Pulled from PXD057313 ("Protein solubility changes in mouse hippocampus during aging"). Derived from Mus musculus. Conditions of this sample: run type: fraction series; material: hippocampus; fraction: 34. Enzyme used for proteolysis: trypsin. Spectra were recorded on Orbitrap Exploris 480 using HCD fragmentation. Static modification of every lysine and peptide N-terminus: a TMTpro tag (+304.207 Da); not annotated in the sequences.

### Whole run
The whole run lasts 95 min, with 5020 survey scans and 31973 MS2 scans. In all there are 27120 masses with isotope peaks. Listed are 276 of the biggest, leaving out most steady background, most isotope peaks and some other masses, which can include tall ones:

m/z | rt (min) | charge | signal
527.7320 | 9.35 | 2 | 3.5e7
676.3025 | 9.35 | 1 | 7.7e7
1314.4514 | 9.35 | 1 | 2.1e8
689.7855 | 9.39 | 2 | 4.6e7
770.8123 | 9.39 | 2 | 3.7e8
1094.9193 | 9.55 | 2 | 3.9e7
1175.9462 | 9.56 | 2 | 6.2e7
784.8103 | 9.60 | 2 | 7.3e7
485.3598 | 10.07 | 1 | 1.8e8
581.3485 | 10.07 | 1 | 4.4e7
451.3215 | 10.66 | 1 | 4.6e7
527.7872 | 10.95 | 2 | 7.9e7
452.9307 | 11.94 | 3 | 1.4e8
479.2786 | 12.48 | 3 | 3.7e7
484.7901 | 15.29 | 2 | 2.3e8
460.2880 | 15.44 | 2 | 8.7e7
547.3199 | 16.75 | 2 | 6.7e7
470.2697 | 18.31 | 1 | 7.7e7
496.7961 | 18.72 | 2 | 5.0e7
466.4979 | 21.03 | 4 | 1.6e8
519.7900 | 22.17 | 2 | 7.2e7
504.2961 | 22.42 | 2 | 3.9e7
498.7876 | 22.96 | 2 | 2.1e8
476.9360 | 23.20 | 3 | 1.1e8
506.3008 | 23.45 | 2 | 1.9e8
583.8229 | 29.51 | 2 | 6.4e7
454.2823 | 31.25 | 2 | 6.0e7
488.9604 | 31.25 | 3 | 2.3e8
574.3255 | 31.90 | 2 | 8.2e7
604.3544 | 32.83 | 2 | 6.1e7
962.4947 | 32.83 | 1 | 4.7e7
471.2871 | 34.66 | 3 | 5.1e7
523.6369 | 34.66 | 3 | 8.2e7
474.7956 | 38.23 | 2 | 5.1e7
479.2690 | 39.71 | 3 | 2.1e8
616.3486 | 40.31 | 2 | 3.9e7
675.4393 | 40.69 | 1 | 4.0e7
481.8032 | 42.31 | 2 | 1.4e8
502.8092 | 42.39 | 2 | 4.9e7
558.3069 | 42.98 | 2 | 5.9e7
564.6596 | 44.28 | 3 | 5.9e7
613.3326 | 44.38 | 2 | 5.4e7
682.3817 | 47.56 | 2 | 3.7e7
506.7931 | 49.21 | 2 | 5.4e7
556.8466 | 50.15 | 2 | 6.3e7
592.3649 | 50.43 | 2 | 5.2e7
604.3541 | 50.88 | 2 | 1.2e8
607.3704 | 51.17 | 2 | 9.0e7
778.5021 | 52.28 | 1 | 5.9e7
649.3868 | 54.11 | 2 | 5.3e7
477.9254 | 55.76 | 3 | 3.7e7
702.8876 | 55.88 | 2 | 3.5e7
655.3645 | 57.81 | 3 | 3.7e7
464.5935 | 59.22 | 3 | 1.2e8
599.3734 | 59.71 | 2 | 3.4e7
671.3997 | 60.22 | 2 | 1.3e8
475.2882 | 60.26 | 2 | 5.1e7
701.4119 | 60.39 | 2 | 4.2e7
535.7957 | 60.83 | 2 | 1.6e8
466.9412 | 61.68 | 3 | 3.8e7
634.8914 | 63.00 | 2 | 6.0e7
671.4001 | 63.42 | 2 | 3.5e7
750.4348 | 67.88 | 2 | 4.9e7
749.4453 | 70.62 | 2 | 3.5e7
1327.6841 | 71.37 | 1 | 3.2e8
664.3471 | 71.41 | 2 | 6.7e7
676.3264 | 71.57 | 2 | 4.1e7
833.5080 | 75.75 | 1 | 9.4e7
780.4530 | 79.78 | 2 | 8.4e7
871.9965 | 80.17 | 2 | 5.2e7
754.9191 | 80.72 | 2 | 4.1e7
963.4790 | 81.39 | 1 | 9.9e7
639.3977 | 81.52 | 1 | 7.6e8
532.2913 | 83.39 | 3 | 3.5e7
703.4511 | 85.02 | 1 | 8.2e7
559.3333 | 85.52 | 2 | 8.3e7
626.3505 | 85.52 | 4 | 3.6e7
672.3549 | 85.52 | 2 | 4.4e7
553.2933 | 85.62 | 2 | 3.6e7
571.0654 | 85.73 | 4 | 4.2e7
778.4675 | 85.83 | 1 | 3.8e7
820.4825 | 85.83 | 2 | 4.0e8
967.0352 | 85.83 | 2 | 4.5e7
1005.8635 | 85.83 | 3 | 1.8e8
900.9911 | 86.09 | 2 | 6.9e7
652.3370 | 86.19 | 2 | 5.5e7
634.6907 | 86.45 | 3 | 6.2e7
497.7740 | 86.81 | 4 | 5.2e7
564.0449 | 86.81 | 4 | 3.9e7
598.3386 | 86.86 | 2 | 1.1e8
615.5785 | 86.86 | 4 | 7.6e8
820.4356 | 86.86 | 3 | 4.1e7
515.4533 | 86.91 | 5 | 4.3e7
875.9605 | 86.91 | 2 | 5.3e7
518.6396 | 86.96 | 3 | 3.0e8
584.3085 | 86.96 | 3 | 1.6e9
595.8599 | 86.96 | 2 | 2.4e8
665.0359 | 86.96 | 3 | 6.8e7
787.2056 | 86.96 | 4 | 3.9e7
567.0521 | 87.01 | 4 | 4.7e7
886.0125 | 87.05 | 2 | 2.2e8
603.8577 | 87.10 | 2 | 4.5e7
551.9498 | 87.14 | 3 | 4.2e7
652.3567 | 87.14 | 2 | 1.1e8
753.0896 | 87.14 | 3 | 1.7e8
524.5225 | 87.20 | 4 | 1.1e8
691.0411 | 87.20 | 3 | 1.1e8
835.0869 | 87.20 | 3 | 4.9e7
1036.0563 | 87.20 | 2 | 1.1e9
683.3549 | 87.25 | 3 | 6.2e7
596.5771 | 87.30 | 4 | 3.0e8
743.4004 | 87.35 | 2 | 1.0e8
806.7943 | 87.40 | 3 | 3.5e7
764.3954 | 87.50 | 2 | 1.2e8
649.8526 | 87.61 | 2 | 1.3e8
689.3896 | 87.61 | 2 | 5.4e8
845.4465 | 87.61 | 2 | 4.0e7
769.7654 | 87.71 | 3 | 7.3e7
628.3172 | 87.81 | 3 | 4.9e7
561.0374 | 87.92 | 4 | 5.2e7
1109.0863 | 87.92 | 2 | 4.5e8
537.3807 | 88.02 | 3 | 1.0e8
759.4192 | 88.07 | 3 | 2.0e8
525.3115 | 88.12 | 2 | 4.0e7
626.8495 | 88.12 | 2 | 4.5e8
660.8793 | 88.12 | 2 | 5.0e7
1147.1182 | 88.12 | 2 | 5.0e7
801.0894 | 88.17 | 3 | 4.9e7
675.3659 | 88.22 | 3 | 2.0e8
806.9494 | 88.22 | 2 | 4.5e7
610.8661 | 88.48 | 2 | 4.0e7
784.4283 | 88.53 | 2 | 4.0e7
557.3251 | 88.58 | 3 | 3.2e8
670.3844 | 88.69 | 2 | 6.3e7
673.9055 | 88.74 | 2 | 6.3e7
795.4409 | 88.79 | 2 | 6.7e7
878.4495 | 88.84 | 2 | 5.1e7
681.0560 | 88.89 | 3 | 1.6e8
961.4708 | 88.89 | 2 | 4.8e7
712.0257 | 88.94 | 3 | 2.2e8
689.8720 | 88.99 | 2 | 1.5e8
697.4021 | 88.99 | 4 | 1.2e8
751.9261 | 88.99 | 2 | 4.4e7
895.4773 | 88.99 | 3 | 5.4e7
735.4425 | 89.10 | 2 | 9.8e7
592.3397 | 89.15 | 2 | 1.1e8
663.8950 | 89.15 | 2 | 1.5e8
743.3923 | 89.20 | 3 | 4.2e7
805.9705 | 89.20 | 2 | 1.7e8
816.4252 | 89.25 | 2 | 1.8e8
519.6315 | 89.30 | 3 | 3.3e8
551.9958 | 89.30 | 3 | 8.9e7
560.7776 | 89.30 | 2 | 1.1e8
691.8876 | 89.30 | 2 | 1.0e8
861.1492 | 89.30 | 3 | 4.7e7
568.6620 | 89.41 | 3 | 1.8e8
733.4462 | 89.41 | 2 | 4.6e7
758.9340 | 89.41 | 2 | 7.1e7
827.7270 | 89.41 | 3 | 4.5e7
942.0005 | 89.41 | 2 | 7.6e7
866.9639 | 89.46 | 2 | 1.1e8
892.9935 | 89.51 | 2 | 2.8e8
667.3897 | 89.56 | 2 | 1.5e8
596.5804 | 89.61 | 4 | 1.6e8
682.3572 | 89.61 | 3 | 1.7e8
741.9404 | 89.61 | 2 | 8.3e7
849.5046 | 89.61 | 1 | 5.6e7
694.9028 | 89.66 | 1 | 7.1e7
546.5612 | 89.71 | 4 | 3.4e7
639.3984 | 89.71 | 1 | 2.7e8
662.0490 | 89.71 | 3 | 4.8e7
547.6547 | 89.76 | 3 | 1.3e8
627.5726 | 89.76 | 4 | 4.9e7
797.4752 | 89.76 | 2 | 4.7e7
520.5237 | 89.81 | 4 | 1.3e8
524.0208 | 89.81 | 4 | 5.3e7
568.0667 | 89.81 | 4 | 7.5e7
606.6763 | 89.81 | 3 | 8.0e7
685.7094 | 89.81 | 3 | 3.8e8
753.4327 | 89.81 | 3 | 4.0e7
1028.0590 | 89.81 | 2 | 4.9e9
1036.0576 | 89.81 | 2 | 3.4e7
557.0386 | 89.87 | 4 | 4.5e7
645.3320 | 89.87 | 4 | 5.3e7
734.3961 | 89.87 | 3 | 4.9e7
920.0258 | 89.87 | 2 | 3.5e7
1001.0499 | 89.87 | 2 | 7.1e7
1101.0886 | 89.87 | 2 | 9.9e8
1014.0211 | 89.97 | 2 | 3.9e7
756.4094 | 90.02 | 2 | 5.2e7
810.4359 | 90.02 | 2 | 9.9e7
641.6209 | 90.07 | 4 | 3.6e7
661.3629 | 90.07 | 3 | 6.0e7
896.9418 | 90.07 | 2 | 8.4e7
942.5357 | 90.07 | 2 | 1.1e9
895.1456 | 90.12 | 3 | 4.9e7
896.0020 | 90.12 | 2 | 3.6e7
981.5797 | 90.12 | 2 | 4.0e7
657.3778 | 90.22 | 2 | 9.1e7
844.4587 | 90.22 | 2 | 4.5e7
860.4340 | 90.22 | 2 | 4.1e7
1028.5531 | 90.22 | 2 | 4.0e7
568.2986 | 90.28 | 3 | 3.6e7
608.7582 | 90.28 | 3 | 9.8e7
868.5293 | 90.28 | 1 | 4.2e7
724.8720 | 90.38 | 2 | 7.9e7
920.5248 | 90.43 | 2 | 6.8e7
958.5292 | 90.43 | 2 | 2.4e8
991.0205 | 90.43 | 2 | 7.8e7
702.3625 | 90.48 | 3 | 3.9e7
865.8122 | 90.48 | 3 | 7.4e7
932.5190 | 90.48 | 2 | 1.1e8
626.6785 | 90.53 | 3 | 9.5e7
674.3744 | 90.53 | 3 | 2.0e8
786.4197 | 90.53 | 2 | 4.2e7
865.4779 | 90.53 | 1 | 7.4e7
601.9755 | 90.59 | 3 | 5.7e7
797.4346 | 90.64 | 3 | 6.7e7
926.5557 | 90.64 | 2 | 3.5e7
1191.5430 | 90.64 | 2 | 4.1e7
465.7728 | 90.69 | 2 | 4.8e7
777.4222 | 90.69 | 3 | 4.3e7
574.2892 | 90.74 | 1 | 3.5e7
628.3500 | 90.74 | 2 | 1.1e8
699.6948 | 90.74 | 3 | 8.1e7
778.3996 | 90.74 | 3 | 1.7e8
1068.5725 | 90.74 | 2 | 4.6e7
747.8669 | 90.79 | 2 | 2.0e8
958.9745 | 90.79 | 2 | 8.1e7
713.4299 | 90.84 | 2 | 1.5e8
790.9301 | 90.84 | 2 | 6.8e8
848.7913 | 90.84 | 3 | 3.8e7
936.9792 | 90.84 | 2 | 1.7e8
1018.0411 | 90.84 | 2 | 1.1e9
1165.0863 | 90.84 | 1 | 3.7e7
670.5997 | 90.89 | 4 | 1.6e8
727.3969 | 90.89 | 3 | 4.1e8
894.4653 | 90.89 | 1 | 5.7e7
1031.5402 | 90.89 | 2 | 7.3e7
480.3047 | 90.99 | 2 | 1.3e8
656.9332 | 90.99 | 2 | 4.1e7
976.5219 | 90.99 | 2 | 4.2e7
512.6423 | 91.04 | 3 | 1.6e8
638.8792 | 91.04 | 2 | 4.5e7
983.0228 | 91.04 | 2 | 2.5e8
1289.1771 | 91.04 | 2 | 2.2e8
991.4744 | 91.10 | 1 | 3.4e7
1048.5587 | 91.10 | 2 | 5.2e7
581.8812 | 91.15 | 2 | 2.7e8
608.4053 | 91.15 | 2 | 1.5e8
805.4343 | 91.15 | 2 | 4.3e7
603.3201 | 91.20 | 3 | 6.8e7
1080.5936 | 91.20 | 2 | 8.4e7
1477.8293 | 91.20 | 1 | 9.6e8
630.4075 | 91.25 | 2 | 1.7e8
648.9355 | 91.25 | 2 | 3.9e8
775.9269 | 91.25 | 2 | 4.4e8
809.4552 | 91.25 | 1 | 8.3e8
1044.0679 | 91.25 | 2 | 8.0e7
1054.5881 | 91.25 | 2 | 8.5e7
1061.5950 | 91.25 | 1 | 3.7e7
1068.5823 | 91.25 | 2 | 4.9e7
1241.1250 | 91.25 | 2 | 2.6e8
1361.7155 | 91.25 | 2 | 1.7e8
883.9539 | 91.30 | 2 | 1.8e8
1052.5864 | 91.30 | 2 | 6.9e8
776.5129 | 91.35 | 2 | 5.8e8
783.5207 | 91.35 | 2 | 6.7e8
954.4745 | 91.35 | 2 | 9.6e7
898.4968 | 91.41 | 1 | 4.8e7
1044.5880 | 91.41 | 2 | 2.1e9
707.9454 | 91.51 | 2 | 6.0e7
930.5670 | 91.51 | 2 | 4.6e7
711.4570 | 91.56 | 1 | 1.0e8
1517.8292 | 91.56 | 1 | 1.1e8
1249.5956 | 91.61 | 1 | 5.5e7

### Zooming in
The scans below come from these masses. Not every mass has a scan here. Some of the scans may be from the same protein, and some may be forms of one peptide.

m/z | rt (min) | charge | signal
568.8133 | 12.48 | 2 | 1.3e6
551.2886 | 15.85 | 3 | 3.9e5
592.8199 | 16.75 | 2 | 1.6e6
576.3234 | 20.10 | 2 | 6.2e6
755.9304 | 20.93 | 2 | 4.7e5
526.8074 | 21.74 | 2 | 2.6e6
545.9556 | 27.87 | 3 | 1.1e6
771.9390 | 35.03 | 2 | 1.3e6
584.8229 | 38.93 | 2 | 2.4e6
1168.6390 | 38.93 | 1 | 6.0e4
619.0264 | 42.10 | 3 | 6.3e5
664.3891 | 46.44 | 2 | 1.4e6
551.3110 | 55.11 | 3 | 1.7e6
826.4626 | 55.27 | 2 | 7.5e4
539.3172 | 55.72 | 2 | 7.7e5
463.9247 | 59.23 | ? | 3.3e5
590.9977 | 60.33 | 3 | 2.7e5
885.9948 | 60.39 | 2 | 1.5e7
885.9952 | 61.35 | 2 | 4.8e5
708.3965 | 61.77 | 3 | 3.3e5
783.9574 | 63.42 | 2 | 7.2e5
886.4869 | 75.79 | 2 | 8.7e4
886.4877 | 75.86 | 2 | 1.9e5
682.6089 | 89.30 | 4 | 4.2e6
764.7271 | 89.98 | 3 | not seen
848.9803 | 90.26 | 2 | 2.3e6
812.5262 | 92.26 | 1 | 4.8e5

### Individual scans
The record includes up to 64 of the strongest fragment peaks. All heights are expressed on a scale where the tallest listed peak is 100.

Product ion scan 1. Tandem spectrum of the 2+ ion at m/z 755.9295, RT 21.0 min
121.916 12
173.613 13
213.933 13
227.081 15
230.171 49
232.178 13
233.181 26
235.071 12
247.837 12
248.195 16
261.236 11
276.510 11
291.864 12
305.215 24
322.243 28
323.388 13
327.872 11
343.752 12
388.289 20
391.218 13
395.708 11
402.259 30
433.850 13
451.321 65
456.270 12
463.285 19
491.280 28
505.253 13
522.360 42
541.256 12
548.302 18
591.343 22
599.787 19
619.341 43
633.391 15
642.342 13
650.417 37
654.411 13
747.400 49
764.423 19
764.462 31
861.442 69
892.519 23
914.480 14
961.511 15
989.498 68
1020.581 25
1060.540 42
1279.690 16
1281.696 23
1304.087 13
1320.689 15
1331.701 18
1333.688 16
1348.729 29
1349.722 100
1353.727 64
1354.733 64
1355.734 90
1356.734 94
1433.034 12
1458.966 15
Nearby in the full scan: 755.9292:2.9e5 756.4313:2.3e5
Top hit: GEGAQNQAK (confidence 99%)
From: Ribosome-binding protein 1 (Rrbp1, Q99PL5)
Peaks accounted for: [(451.321, "y1"), (522.360, "y2"), (650.417, "y3"), (764.462, "y4"), (892.519, "y5"), (1020.581, "y7"), (491.280, "b2"), (548.302, "b3"), (619.341, "b4"), (747.400, "b5"), (861.442, "b6"), (989.498, "b7"), (1060.540, "b8"), (633.391, "y3-17"), (463.285, "a2"), (591.343, "a4"), (961.511, "a7"), (305.215, "cleaved tag")]

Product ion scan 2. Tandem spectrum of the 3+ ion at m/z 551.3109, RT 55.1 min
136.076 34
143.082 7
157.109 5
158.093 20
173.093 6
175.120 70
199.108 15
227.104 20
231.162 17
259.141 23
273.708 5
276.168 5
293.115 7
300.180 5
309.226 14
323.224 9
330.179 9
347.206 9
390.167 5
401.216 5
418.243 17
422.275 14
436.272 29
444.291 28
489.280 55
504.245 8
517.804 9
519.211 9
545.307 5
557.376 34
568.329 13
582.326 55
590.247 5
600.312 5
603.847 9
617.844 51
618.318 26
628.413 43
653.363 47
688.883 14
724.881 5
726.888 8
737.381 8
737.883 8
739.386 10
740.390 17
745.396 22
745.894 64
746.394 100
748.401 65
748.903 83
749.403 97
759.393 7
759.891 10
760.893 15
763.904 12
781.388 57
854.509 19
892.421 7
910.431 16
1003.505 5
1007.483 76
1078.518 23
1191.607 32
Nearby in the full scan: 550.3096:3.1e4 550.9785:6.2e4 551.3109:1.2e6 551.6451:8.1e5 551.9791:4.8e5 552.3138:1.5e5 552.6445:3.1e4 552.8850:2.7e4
Top hit: RLAPEYEAAATR (confidence 99%)
From: Protein disulfide-isomerase A3 (Pdia3, P27773)
Peaks accounted for: [(175.120, "y1"), (276.168, "y2"), (347.206, "y3"), (418.243, "y4"), (489.280, "y5"), (618.318, "y6"), (781.388, "y7"), (910.431, "y8"), (1007.483, "y9"), (504.245, "y9^2"), (1078.518, "y10"), (1191.607, "y11"), (231.162, "b1^2"), (323.224, "b3^2"), (436.272, "b5^2"), (517.804, "b6^2"), (582.326, "b7^2"), (617.844, "b8^2"), (653.363, "b9^2"), (688.883, "b10^2"), (157.109, "y1-18"), (158.093, "y1-17"), (259.141, "y2-17"), (330.179, "y3-17"), (401.216, "y4-17"), (600.312, "y6-18"), (892.421, "y8-18"), (557.376, "b2-17"), (628.413, "b3-17"), (854.509, "b5-17"), (545.307, "precursor-18^3"), (143.082, "int. AA"), (173.093, "int. AT"), (199.108, "int. PE-28"), (227.104, "int. PE"), (293.115, "int. EY"), (390.167, "int. PEY"), (519.211, "int. PEYE"), (590.247, "int. PEYEA"), (136.076, "imm. Y")]

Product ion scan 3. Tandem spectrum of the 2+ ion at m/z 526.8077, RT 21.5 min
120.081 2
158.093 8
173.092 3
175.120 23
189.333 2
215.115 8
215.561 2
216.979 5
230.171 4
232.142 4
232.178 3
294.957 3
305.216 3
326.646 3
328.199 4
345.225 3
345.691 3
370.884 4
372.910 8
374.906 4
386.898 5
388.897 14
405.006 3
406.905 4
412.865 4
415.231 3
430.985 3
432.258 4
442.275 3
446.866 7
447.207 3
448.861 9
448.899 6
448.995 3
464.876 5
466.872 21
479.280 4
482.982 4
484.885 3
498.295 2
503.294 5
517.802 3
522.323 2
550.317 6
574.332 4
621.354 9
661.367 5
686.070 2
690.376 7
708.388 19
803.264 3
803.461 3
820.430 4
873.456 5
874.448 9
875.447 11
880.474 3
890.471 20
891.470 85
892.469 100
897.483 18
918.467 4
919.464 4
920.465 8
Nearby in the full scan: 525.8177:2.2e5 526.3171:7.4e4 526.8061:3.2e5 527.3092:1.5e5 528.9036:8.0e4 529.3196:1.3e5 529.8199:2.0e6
Top hit: SSAASLGR (confidence 99%)
From: Arf-GAP with GTPase, ANK repeat and PH domain-containing protein 2 (Agap2, Q3UHD9)
Peaks accounted for: [(175.120, "y1"), (232.142, "y2"), (345.225, "y3"), (432.258, "y4"), (503.294, "y5"), (574.332, "y6"), (661.367, "y7"), (479.280, "b2"), (550.317, "b3"), (621.354, "b4"), (708.388, "b5"), (158.093, "y1-17"), (215.115, "y2-17"), (328.199, "y3-17"), (415.231, "y4-17"), (690.376, "b5-18"), (803.461, "b6-18"), (522.323, "a3"), (517.802, "precursor-18^2"), (305.216, "cleaved tag")]

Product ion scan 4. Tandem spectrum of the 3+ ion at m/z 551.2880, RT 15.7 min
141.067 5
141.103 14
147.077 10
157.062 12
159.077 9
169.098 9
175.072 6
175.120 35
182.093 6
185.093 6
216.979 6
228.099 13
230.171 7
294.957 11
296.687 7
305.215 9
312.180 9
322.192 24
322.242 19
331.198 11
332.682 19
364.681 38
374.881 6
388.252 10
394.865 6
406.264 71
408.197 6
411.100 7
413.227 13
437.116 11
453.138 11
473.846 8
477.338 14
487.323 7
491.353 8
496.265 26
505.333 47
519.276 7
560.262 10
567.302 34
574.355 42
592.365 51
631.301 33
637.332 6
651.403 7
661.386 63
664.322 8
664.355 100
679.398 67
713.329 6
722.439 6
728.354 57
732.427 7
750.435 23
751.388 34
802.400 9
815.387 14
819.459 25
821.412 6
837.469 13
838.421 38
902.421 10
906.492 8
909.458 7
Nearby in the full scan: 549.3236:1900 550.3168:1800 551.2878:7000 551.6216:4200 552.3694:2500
Top hit: TVSSASSPAM[+15.9949]THR (confidence 99%)
From: Anion exchange protein (Slc4a4, A7E1Z5)
Peaks accounted for: [(175.120, "y1"), (312.180, "y2"), (413.227, "y3"), (560.262, "y4"), (631.301, "y5"), (728.354, "y6"), (364.681, "y6^2"), (815.387, "y7"), (408.197, "y7^2"), (902.421, "y8"), (406.264, "b1"), (505.333, "b2"), (592.365, "b3"), (679.398, "b4"), (750.435, "b5"), (837.469, "b6"), (496.265, "y4-64"), (567.302, "y5-64"), (664.355, "y6-64"), (332.682, "y6-64^2"), (751.388, "y7-64"), (838.421, "y8-64"), (909.458, "y9-64"), (487.323, "b2-18"), (574.355, "b3-18"), (661.386, "b4-18"), (732.427, "b5-18"), (819.459, "b6-18"), (906.492, "b7-18"), (477.338, "a2"), (651.403, "a4"), (722.439, "a5"), (141.067, "int. SA-18"), (141.103, "int. PA-28"), (147.077, "int. SS-28"), (157.062, "int. SS-18"), (159.077, "int. SA"), (169.098, "int. PA"), (175.072, "int. SS"), (185.093, "int. SP"), (305.215, "cleaved tag")]

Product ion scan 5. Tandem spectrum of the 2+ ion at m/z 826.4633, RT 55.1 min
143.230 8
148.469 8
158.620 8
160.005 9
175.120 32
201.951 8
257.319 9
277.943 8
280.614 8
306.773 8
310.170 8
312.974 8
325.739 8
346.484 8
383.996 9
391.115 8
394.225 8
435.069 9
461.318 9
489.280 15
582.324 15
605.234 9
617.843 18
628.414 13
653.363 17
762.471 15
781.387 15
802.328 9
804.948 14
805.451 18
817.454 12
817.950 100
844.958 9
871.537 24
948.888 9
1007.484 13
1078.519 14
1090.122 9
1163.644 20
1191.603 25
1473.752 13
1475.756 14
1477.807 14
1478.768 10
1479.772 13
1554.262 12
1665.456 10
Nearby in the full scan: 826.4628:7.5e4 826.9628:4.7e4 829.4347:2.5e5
Same neutral mass as scan 2, in a different charge state and at about the same time. The peaks in common include that scan's b8^2, b9^2, y1, y5, y7, y9, y10 and y11.
Top hit: RLAPEYEAAATR (confidence 99%)
From: Protein disulfide-isomerase A3 (Pdia3, P27773)
Peaks accounted for: [(175.120, "y1"), (489.280, "y5"), (781.387, "y7"), (1007.484, "y9"), (1078.519, "y10"), (1191.603, "y11"), (461.318, "b1"), (871.537, "b5"), (1163.644, "b7"), (582.324, "b7^2"), (617.843, "b8^2"), (653.363, "b9^2"), (1477.807, "b11"), (628.414, "b3-17"), (817.454, "precursor-18^2"), (817.950, "precursor-17^2")]

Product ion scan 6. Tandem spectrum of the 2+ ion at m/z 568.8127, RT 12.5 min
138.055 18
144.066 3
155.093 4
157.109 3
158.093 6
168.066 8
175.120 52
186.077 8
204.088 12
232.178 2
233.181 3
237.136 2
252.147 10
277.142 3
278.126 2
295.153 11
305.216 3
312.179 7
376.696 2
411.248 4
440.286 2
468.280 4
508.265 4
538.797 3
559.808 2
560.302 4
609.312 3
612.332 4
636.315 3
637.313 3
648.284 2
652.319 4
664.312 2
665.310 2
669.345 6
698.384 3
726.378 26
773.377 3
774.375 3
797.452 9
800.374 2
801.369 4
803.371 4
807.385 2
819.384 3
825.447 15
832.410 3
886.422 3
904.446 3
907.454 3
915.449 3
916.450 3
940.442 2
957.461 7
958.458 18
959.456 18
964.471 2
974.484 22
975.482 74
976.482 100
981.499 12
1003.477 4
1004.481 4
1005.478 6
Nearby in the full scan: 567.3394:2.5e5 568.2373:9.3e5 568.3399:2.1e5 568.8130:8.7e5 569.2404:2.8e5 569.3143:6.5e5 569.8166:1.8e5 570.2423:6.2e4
Top hit: YGSNVHR (confidence 99%)
From: Neurabin-2 (Ppp1r9b, Q6R891)
Peaks accounted for: [(175.120, "y1"), (312.179, "y2"), (411.248, "y3"), (669.345, "y6"), (468.280, "b1"), (612.332, "b3"), (726.378, "b4"), (825.447, "b5"), (157.109, "y1-18"), (158.093, "y1-17"), (295.153, "y2-17"), (508.265, "y4-17"), (652.319, "y6-17"), (440.286, "a1"), (698.384, "a4"), (797.452, "a5"), (559.808, "precursor-18^2"), (560.302, "precursor-17^2"), (305.216, "cleaved tag")]

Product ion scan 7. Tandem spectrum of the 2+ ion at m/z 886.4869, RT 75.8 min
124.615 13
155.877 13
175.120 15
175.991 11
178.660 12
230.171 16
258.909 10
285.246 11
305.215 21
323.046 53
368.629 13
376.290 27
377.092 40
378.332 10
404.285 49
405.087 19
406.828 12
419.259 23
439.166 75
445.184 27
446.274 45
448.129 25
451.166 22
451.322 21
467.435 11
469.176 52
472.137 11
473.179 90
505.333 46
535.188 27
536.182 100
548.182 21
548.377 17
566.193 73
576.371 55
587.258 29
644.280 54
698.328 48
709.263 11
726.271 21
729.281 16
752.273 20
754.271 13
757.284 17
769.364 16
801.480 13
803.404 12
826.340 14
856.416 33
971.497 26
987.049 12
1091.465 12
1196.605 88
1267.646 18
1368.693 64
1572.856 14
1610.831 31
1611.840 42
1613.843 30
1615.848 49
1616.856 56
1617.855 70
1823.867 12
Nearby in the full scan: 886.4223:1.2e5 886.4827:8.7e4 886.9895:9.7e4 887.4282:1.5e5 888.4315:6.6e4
Top hit: VTAPQPAANGDLASR (confidence 99%)
From: Calcium-transporting ATPase type 2C member 1 (Atp2c1, Q80XR2)
Peaks accounted for: [(175.120, "y1"), (446.274, "y4"), (803.404, "y8"), (971.497, "y10"), (1196.605, "y12"), (1267.646, "y13"), (1368.693, "y14"), (404.285, "b1"), (505.333, "b2"), (576.371, "b3"), (801.480, "b5"), (376.290, "a1"), (548.377, "a3"), (305.215, "cleaved tag")]

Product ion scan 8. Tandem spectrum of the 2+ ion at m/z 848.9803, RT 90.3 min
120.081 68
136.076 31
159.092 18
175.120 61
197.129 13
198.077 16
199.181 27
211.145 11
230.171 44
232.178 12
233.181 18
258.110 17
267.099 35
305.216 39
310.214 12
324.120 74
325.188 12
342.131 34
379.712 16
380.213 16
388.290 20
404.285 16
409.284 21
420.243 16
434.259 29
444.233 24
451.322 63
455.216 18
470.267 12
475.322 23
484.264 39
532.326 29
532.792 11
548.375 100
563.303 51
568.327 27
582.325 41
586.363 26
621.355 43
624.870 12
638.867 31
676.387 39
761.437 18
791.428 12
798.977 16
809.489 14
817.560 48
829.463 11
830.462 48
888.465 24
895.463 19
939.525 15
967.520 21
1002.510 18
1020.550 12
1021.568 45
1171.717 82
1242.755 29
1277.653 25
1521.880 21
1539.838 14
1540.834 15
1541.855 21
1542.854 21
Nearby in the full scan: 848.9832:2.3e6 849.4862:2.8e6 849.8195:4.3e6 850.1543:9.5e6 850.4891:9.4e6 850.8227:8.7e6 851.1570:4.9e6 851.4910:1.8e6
Top hit: EELPDNFPK (confidence 99%)
From: Guanylate cyclase soluble subunit alpha-2 (Gucy1a2, F8VQK3)
Peaks accounted for: [(451.322, "y1"), (548.375, "y2"), (809.489, "y4"), (1021.568, "y6"), (434.259, "b1"), (563.303, "b2"), (676.387, "b3"), (888.465, "b5"), (1002.510, "b6"), (455.216, "int. ELPD"), (120.081, "imm. F"), (305.216, "cleaved tag")]

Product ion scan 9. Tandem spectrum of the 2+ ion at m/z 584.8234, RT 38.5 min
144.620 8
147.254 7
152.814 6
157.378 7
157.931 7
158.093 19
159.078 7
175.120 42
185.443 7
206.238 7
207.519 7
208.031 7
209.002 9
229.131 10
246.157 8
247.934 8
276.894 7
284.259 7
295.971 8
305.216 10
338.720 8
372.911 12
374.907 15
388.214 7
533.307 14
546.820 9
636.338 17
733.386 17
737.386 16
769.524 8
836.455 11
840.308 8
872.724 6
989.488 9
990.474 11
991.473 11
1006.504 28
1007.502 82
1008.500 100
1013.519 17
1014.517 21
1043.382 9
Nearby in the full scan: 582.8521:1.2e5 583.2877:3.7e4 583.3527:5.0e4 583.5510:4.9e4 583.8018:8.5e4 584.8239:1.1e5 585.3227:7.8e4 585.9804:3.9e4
Top hit: MAETVSAR (confidence 99%)
From: G protein-regulated inducer of neurite outgrowth 1 (Gprin1, Q3UNH4)
Peaks accounted for: [(175.120, "y1"), (246.157, "y2"), (533.307, "y5"), (733.386, "y7"), (636.338, "b3"), (737.386, "b4"), (836.455, "b5"), (158.093, "y1-17"), (229.131, "y2-17"), (305.216, "cleaved tag")]

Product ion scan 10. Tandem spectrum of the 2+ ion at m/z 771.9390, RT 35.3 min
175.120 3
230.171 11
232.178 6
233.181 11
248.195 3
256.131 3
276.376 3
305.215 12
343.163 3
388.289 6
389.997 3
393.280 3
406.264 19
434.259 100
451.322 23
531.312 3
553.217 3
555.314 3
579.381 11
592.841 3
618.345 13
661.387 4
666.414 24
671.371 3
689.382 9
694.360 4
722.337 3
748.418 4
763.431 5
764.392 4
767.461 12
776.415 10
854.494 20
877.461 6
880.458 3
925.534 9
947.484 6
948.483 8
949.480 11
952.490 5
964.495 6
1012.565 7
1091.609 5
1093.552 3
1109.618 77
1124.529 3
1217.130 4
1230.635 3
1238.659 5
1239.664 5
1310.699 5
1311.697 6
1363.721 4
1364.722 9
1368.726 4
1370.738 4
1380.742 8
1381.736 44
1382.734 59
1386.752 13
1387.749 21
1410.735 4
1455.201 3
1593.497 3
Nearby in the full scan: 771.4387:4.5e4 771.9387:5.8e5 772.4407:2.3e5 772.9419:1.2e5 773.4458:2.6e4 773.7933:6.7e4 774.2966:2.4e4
Top hit: EPSASTSQK (confidence 99%)
From: G protein-regulated inducer of neurite outgrowth 1 (Gprin1, Q3UNH4)
Peaks accounted for: [(451.322, "y1"), (579.381, "y2"), (666.414, "y3"), (767.461, "y4"), (854.494, "y5"), (925.534, "y6"), (1012.565, "y7"), (1109.618, "y8"), (555.314, "y8^2"), (434.259, "b1"), (531.312, "b2"), (618.345, "b3"), (689.382, "b4"), (776.415, "b5"), (877.461, "b6"), (964.495, "b7"), (1091.609, "y8-18"), (671.371, "b4-18"), (406.264, "a1"), (661.387, "a4"), (748.418, "a5"), (763.431, "precursor-17^2"), (256.131, "int. PSA"), (343.163, "int. PSAS"), (305.215, "cleaved tag")]

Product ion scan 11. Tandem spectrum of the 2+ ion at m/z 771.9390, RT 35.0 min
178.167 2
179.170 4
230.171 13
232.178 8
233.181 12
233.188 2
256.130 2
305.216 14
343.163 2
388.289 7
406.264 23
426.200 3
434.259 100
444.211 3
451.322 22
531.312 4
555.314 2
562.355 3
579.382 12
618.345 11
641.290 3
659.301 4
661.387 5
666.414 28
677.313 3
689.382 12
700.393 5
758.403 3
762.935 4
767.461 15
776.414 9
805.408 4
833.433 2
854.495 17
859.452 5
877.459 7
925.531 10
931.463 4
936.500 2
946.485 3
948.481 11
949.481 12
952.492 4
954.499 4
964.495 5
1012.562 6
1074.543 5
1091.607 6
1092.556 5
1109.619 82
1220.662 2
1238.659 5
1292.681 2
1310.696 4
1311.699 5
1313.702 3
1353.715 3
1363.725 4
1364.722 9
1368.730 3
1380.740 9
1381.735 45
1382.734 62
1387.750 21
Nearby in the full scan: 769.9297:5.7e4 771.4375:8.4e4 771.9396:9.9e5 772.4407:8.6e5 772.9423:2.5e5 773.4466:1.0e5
Same precursor as scan 10 and at about the same time. Shared peaks include that scan's y2, y3, y4, y5, y6, y7, y8 and y8^2.
Top hit: EPSASTSQK (confidence 99%)
From: G protein-regulated inducer of neurite outgrowth 1 (Gprin1, Q3UNH4)
Peaks accounted for: [(451.322, "y1"), (579.382, "y2"), (666.414, "y3"), (767.461, "y4"), (854.495, "y5"), (925.531, "y6"), (1012.562, "y7"), (1109.619, "y8"), (555.314, "y8^2"), (434.259, "b1"), (531.312, "b2"), (618.345, "b3"), (689.382, "b4"), (776.414, "b5"), (877.459, "b6"), (964.495, "b7"), (1092.556, "b8"), (562.355, "y2-17"), (1091.607, "y8-18"), (758.403, "b5-18"), (859.452, "b6-18"), (946.485, "b7-18"), (1074.543, "b8-18"), (406.264, "a1"), (661.387, "a4"), (936.500, "a7"), (762.935, "precursor-18^2"), (256.130, "int. PSA"), (343.163, "int. PSAS"), (444.211, "int. PSAST"), (305.216, "cleaved tag")]

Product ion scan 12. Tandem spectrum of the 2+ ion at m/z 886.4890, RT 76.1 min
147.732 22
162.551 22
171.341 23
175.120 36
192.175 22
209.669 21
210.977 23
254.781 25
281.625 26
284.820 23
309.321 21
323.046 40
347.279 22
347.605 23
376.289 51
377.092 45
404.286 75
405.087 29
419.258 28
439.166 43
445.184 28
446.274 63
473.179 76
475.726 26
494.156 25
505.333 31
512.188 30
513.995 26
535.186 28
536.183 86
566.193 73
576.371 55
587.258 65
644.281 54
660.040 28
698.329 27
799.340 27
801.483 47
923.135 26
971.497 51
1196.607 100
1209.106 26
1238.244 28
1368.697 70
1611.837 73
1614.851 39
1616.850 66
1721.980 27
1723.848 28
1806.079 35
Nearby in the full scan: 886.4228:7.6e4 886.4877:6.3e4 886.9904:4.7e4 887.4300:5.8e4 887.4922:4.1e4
The same precursor as scan 7 and at about the same time. Shared peaks include that scan's b2, b3, b5, y1, y4, y10, y12 and y14.
Top hit: VTAPQPAANGDLASR (confidence 90%)
From: Calcium-transporting ATPase type 2C member 1 (Atp2c1, Q80XR2)
Peaks accounted for: [(175.120, "y1"), (446.274, "y4"), (971.497, "y10"), (1196.607, "y12"), (1368.697, "y14"), (404.286, "b1"), (505.333, "b2"), (576.371, "b3"), (801.483, "b5"), (376.289, "a1")]

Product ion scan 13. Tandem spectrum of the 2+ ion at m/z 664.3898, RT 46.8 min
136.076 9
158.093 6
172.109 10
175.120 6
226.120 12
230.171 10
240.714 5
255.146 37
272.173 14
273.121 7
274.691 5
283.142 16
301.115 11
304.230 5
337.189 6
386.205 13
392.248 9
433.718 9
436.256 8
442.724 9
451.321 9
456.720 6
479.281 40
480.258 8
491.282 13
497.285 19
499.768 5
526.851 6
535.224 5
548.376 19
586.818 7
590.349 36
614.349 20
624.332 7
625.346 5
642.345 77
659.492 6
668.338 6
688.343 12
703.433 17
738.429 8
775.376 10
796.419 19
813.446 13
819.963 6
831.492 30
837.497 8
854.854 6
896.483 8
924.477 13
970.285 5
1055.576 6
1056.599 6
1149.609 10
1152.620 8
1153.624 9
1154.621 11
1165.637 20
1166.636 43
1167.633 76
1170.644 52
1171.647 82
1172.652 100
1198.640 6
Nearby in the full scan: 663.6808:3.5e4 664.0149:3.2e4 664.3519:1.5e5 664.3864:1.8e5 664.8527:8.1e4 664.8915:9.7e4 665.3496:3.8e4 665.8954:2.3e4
Top hit: GEVLQPQPR (confidence 99%)
From: Catechol O-methyltransferase domain-containing protein 1 (Comtd1, Q8BIG7)
Peaks accounted for: [(175.120, "y1"), (272.173, "y2"), (497.285, "y4"), (625.346, "y5"), (738.429, "y6"), (837.497, "y7"), (491.282, "b2"), (590.349, "b3"), (703.433, "b4"), (831.492, "b5"), (1056.599, "b7"), (158.093, "y1-17"), (255.146, "y2-17"), (480.258, "y4-17")]

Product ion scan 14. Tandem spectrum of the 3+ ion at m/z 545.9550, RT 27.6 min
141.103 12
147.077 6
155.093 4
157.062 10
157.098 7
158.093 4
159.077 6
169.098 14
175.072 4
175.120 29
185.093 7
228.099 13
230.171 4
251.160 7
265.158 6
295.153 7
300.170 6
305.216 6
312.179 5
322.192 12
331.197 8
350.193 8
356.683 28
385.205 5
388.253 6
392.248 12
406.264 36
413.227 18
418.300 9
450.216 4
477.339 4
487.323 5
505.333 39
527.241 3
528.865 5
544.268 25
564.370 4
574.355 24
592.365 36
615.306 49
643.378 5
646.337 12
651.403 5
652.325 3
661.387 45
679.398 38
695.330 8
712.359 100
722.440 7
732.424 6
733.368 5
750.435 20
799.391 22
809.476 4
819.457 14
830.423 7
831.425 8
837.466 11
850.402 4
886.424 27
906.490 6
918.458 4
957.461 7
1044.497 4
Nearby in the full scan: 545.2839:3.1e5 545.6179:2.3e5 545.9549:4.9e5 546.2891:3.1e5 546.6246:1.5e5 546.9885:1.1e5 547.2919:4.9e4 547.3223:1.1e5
Compared with scan 4, this peptide measures about 16.00 Da lighter. Recurring here: that scan's b2, b3, b4, b5, b6, y1, y2 and y3. Moved by the same mass, divided by the ion's charge: scan 4's y4 to 544.268, y5 to 615.306, y6 to 712.359, y6^2 to 356.683, y7 to 799.391.
Top hit: TVSSASSPAMTHR (confidence 99%)
From: Anion exchange protein (Slc4a4, A7E1Z5)
Peaks accounted for: [(175.120, "y1"), (312.179, "y2"), (413.227, "y3"), (544.268, "y4"), (615.306, "y5"), (712.359, "y6"), (356.683, "y6^2"), (799.391, "y7"), (886.424, "y8"), (957.461, "y9"), (1044.497, "y10"), (406.264, "b1"), (505.333, "b2"), (592.365, "b3"), (679.398, "b4"), (750.435, "b5"), (837.466, "b6"), (158.093, "y1-17"), (295.153, "y2-17"), (527.241, "y4-17"), (695.330, "y6-17"), (487.323, "b2-18"), (574.355, "b3-18"), (661.387, "b4-18"), (732.424, "b5-18"), (819.457, "b6-18"), (906.490, "b7-18"), (477.339, "a2"), (564.370, "a3"), (651.403, "a4"), (722.440, "a5"), (809.476, "a6"), (141.103, "int. PA-28"), (147.077, "int. SS-28"), (157.062, "int. SS-18"), (157.098, "int. SP-28"), (159.077, "int. SA"), (169.098, "int. PA"), (175.072, "int. SS"), (185.093, "int. SP"), (305.216, "cleaved tag")]
Further peaks fit a co-eluting peptide: SHSTSPSPVSMGR, 3+, precursor 545.28. Ions: y4 450.216, y6 646.337, y7 733.368, y8 830.423

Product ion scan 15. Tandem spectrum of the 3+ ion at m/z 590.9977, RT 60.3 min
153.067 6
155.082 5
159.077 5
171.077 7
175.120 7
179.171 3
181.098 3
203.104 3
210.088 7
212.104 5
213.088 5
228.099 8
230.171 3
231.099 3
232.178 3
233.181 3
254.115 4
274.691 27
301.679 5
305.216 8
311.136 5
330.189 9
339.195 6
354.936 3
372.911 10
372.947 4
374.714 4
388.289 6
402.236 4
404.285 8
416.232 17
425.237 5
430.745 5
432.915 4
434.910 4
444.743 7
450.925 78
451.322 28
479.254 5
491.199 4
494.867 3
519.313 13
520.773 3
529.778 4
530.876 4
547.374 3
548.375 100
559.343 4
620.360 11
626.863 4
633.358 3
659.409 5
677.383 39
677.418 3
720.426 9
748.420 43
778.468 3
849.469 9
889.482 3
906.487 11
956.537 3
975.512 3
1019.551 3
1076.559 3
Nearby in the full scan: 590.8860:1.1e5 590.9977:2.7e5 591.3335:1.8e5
Top hit: VDTGATGSTEPK (confidence 99%)
From: G protein-regulated inducer of neurite outgrowth 1 (Gprin1, Q3UNH4)
Peaks accounted for: [(451.322, "y1"), (548.375, "y2"), (274.691, "y2^2"), (677.418, "y3"), (778.468, "y4"), (404.285, "b1"), (519.313, "b2"), (620.360, "b3"), (677.383, "b4"), (748.420, "b5"), (849.469, "b6"), (906.487, "b7"), (659.409, "y3-18"), (975.512, "b8-18"), (1076.559, "b9-18"), (720.426, "a5"), (159.077, "int. TG"), (203.104, "int. TE-28"), (213.088, "int. TE-18"), (231.099, "int. TE"), (305.216, "cleaved tag")]

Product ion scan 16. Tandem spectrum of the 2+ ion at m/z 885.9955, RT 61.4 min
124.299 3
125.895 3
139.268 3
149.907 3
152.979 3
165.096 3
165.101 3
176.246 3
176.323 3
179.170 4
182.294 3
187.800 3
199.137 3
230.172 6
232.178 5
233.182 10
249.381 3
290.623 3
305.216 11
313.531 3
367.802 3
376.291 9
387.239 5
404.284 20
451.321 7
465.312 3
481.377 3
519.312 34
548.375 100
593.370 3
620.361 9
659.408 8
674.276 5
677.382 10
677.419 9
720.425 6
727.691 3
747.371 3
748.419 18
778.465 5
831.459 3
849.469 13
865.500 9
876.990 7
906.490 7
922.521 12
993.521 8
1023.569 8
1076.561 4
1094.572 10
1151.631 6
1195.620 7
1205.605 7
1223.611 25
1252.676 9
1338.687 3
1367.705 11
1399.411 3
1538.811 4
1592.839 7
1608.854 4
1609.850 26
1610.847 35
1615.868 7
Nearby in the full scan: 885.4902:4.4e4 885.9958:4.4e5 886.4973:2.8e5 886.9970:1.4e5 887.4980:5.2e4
Same neutral mass as scan 15, in a different charge state. The peaks in common include scan 15's b4, b5, b6, b7, y1, y2, y3 and y4.
Top hit: VDTGATGSTEPK (confidence 99%)
From: G protein-regulated inducer of neurite outgrowth 1 (Gprin1, Q3UNH4)
Peaks accounted for: [(451.321, "y1"), (548.375, "y2"), (677.419, "y3"), (778.465, "y4"), (865.500, "y5"), (922.521, "y6"), (1023.569, "y7"), (1151.631, "y9"), (1252.676, "y10"), (1367.705, "y11"), (404.284, "b1"), (519.312, "b2"), (620.361, "b3"), (677.382, "b4"), (748.419, "b5"), (849.469, "b6"), (906.490, "b7"), (993.521, "b8"), (1094.572, "b9"), (1223.611, "b10"), (659.408, "y3-18"), (831.459, "b6-18"), (1076.561, "b9-18"), (1205.605, "b10-18"), (376.291, "a1"), (720.425, "a5"), (1195.620, "a10"), (876.990, "precursor-18^2"), (305.216, "cleaved tag")]

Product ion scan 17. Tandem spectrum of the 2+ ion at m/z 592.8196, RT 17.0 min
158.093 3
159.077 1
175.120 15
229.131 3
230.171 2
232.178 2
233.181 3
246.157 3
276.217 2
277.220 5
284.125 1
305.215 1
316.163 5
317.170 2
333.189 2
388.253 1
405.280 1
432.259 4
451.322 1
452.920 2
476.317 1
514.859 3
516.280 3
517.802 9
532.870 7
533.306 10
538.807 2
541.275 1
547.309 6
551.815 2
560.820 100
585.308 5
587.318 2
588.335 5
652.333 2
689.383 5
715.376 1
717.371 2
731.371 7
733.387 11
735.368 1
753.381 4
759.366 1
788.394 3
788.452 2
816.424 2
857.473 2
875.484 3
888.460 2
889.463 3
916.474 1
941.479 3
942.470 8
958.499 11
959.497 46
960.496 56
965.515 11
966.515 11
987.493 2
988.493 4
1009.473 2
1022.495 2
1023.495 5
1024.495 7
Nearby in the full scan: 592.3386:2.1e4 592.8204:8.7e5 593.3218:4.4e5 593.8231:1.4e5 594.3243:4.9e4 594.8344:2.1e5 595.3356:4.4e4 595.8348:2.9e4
Relative to scan 9, this peptide measures about 15.99 Da heavier. Shared peaks include that scan's y1, y2, y5 and y7. Moved by the same mass: scan 9's b3 to 652.333, b4 to 753.381.
Top hit: M[+15.9949]AETVSAR (confidence 99%)
From: G protein-regulated inducer of neurite outgrowth 1 (Gprin1, Q3UNH4)
Peaks accounted for: [(175.120, "y1"), (246.157, "y2"), (333.189, "y3"), (432.259, "y4"), (533.306, "y5"), (733.387, "y7"), (652.333, "b3"), (753.381, "b4"), (158.093, "y1-17"), (229.131, "y2-17"), (316.163, "y3-17"), (516.280, "y5-17"), (715.376, "y7-18"), (588.335, "b3-64"), (689.383, "b4-64"), (735.368, "b4-18"), (788.452, "b5-64"), (875.484, "b6-64"), (560.820, "precursor-64^2"), (305.215, "cleaved tag")]

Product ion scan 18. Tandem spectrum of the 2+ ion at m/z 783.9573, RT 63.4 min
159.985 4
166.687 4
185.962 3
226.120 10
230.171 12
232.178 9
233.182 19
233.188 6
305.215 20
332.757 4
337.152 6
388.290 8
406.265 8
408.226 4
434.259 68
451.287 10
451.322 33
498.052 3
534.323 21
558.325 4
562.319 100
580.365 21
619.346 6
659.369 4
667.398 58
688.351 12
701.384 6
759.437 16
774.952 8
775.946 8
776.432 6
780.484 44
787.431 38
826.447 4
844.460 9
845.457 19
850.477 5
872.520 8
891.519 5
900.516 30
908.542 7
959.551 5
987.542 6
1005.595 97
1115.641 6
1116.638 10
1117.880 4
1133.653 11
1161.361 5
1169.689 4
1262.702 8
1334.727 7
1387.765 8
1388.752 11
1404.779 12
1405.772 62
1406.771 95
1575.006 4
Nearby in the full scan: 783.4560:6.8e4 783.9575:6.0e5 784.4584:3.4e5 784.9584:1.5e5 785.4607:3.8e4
Top hit: EQPQLSEK (confidence 99%)
From: G protein-regulated inducer of neurite outgrowth 1 (Gprin1, Q3UNH4)
Peaks accounted for: [(451.322, "y1"), (580.365, "y2"), (667.398, "y3"), (780.484, "y4"), (908.542, "y5"), (1005.595, "y6"), (1133.653, "y7"), (434.259, "b1"), (562.319, "b2"), (659.369, "b3"), (787.431, "b4"), (900.516, "b5"), (987.542, "b6"), (891.519, "y5-17"), (1115.641, "y7-18"), (1116.638, "y7-17"), (558.325, "y7-18^2"), (406.265, "a1"), (534.323, "a2"), (759.437, "a4"), (872.520, "a5"), (959.551, "a6"), (774.952, "precursor-18^2"), (226.120, "int. QP"), (305.215, "cleaved tag")]

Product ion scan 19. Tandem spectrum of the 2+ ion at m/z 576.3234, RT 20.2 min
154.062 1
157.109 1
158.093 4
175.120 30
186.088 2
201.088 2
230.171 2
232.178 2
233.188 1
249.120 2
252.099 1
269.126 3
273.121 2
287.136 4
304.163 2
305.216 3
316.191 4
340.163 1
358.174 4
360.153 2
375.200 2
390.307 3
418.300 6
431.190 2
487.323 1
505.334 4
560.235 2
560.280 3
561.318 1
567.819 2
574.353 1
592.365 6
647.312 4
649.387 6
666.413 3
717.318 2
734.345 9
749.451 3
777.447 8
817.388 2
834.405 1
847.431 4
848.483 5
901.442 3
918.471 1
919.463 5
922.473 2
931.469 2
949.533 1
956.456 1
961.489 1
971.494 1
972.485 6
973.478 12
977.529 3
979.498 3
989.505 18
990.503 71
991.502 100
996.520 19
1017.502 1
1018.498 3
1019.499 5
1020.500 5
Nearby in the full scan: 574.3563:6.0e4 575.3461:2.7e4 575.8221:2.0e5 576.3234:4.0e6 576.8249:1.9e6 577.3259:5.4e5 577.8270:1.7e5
Top hit: LSSGQAER (confidence 99%)
From: G protein-regulated inducer of neurite outgrowth 1 (Gprin1, Q3UNH4)
Peaks accounted for: [(175.120, "y1"), (304.163, "y2"), (375.200, "y3"), (560.280, "y5"), (647.312, "y6"), (734.345, "y7"), (418.300, "b1"), (505.334, "b2"), (592.365, "b3"), (649.387, "b4"), (777.447, "b5"), (848.483, "b6"), (977.529, "b7"), (157.109, "y1-18"), (158.093, "y1-17"), (287.136, "y2-17"), (358.174, "y3-17"), (717.318, "y7-17"), (487.323, "b2-18"), (574.353, "b3-18"), (390.307, "a1"), (749.451, "a5"), (949.533, "a7"), (273.121, "int. SGQ"), (360.153, "int. SSGQ"), (305.216, "cleaved tag")]

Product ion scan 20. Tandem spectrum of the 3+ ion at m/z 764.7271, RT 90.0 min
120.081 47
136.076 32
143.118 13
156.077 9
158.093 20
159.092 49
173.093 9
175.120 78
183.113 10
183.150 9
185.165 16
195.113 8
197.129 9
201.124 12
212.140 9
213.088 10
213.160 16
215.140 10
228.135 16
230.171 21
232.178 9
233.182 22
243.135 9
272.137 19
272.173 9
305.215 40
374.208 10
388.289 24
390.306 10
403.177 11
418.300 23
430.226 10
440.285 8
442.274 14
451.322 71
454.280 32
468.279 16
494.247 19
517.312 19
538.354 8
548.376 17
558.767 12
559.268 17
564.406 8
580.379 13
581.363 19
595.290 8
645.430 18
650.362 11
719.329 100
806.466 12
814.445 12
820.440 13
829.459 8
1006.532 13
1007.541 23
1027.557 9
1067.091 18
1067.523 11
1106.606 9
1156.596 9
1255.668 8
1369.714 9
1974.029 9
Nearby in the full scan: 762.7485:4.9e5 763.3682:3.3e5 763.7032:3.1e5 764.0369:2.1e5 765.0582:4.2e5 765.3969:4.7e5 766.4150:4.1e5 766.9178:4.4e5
Top hit: HSSNQEEAVGALDFTLNR (confidence 90%)
From: Protein transport protein Sec16A (Sec16a, E9QAT4)
Peaks accounted for: [(175.120, "y1"), (650.362, "y5"), (1006.532, "y9"), (442.274, "b1"), (494.247, "b6^2"), (558.767, "b7^2"), (158.093, "y1-17"), (272.137, "y2-17"), (120.081, "imm. F"), (305.215, "cleaved tag"), (559.268, "b7^2 13C")]

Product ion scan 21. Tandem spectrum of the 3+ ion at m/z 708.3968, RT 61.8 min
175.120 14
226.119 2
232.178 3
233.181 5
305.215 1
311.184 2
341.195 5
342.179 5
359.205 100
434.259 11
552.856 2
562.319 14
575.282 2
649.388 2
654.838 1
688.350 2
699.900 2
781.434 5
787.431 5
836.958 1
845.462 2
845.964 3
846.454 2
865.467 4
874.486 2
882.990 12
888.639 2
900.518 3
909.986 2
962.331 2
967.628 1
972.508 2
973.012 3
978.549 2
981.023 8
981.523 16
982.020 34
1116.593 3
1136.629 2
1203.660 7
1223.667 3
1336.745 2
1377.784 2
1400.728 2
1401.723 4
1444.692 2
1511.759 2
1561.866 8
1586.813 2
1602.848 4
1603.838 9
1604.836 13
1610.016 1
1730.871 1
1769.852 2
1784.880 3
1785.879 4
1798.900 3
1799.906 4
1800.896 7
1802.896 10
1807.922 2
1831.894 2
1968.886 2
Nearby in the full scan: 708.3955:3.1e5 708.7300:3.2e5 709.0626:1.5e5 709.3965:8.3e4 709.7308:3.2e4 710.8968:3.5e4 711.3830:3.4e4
Relative to scan 18, this peptide measures about 556.27 Da heavier. Recurring here: that scan's b1, b2, b4 and b5. Shifted by that mass: scan 18's y2 to 1136.629 (y7 here), y3 to 1223.667 (y8 here), y4 to 1336.745 (y9 here), y6 to 1561.866 (y11 here).
Top hit: EQPQLSEKTDPSR (confidence 99%)
From: G protein-regulated inducer of neurite outgrowth 1 (Gprin1, Q3UNH4)
Peaks accounted for: [(175.120, "y1"), (359.205, "y3"), (575.282, "y5"), (1136.629, "y7"), (1223.667, "y8"), (1336.745, "y9"), (1561.866, "y11"), (781.434, "y11^2"), (845.462, "y12^2"), (434.259, "b1"), (562.319, "b2"), (787.431, "b4"), (900.518, "b5"), (1116.593, "b7"), (882.990, "b10^2"), (341.195, "y3-18"), (342.179, "y3-17"), (836.958, "y12-17^2"), (226.119, "int. QP"), (649.388, "int. SEK"), (305.215, "cleaved tag"), (845.964, "y12^2 13C")]

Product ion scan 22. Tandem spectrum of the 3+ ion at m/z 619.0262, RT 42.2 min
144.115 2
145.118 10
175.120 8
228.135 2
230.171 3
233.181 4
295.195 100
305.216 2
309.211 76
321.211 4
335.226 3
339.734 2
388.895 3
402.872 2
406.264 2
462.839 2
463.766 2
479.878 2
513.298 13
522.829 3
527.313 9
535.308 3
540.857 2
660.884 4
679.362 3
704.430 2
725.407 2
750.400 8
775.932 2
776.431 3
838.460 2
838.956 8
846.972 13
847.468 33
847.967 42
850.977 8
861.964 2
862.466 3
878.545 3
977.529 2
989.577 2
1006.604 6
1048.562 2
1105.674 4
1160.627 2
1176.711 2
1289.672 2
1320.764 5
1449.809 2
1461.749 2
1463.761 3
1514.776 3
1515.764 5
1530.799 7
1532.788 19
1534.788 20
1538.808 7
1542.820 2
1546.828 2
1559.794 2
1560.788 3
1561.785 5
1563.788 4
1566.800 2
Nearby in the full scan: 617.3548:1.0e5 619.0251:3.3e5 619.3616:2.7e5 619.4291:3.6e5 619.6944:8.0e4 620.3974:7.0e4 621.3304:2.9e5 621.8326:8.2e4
Top hit: TEGSAVQAEAKR (confidence 90%)
From: Arf-GAP with GTPase, ANK repeat and PH domain-containing protein 2 (Agap2, Q3UHD9)
Peaks accounted for: [(175.120, "y1"), (339.734, "y3^2"), (878.545, "y5"), (1006.604, "y6"), (1105.674, "y7"), (1176.711, "y8"), (1320.764, "y10"), (660.884, "y10^2"), (1449.809, "y11"), (725.407, "y11^2"), (406.264, "b1"), (535.308, "b2"), (679.362, "b4"), (750.400, "b5"), (977.529, "b7"), (1048.562, "b8"), (989.577, "y6-17"), (305.216, "cleaved tag")]

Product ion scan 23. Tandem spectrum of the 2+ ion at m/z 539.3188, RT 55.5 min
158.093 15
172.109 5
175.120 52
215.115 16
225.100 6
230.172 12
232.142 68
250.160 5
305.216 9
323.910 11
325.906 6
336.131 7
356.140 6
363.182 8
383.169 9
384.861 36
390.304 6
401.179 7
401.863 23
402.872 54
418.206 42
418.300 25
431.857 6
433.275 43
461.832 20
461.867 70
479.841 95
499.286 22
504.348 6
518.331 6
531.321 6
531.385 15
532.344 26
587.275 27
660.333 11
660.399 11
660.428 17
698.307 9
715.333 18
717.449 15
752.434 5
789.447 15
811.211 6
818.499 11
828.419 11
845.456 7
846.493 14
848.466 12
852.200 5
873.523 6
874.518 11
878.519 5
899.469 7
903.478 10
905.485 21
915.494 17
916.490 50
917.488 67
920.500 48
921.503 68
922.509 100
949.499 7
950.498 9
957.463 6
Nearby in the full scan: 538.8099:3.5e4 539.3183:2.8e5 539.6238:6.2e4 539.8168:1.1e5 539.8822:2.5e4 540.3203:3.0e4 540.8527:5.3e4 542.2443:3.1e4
Top hit: LLEGEGR (confidence 98%)
From: FAST kinase domain-containing protein 2, mitochondrial (Fastkd2, Q922E6)
Peaks accounted for: [(175.120, "y1"), (232.142, "y2"), (418.206, "y4"), (660.333, "y6"), (418.300, "b1"), (531.385, "b2"), (660.428, "b3"), (717.449, "b4"), (846.493, "b5"), (158.093, "y1-17"), (215.115, "y2-17"), (401.179, "y4-17"), (390.304, "a1"), (818.499, "a5"), (305.216, "cleaved tag")]

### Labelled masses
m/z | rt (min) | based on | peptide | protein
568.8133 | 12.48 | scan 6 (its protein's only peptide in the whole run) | YGSNVHR | Ppp1r9b (rests on one peptide)
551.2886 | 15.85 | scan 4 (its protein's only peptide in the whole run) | TVSSASSPAM[+15.9949]THR | Slc4a4 (rests on one peptide)
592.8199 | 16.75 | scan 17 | M[+15.9949]AETVSAR | Gprin1
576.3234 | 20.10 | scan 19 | LSSGQAER | Gprin1
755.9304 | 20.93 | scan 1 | GEGAQNQAK | Rrbp1
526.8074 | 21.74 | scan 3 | SSAASLGR | Agap2
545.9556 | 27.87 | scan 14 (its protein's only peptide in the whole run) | TVSSASSPAMTHR | Slc4a4 (rests on one peptide)
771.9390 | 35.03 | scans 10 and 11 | EPSASTSQK | Gprin1
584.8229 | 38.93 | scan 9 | MAETVSAR | Gprin1
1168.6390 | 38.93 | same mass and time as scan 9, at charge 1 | MAETVSAR | Gprin1
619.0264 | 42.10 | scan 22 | TEGSAVQAEAKR | Agap2
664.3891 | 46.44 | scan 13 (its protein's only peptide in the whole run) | GEVLQPQPR | Comtd1 (rests on one peptide)
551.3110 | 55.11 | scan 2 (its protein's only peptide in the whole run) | RLAPEYEAAATR | Pdia3 (rests on one peptide)
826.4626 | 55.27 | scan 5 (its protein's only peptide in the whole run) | RLAPEYEAAATR | Pdia3 (rests on one peptide)
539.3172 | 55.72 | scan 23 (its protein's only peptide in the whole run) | LLEGEGR | Fastkd2 (rests on one peptide)
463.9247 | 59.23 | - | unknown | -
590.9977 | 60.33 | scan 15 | VDTGATGSTEPK | Gprin1
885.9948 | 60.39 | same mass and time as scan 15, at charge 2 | VDTGATGSTEPK | Gprin1
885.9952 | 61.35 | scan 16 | VDTGATGSTEPK | Gprin1
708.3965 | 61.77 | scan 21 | EQPQLSEKTDPSR | Gprin1
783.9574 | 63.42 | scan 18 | EQPQLSEK | Gprin1
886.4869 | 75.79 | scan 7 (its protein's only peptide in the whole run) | VTAPQPAANGDLASR | Atp2c1 (rests on one peptide)
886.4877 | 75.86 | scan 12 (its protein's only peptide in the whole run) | VTAPQPAANGDLASR | Atp2c1 (rests on one peptide)
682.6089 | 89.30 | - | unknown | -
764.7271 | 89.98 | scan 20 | HSSNQEEAVGALDFTLNR | Sec16a
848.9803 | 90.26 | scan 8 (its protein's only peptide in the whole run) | EELPDNFPK | Gucy1a2 (rests on one peptide)
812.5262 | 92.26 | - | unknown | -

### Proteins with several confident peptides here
- Scans 3 and 22: 2 peptides of Arf-GAP with GTPase, ANK repeat and PH domain-containing protein 2 (Agap2, Q3UHD9). These scans cover residues 838-849 and 1171-1178 of its 1186 residues.
- Scans 9, 10, 11, 15, 16, 17, 18, 19 and 21: 6 peptides of G protein-regulated inducer of neurite outgrowth 1 (Gprin1, Q3UNH4). These scans cover residues 326-333, 376-383, 551-562, 588-600 and 673-681 of its 932 residues.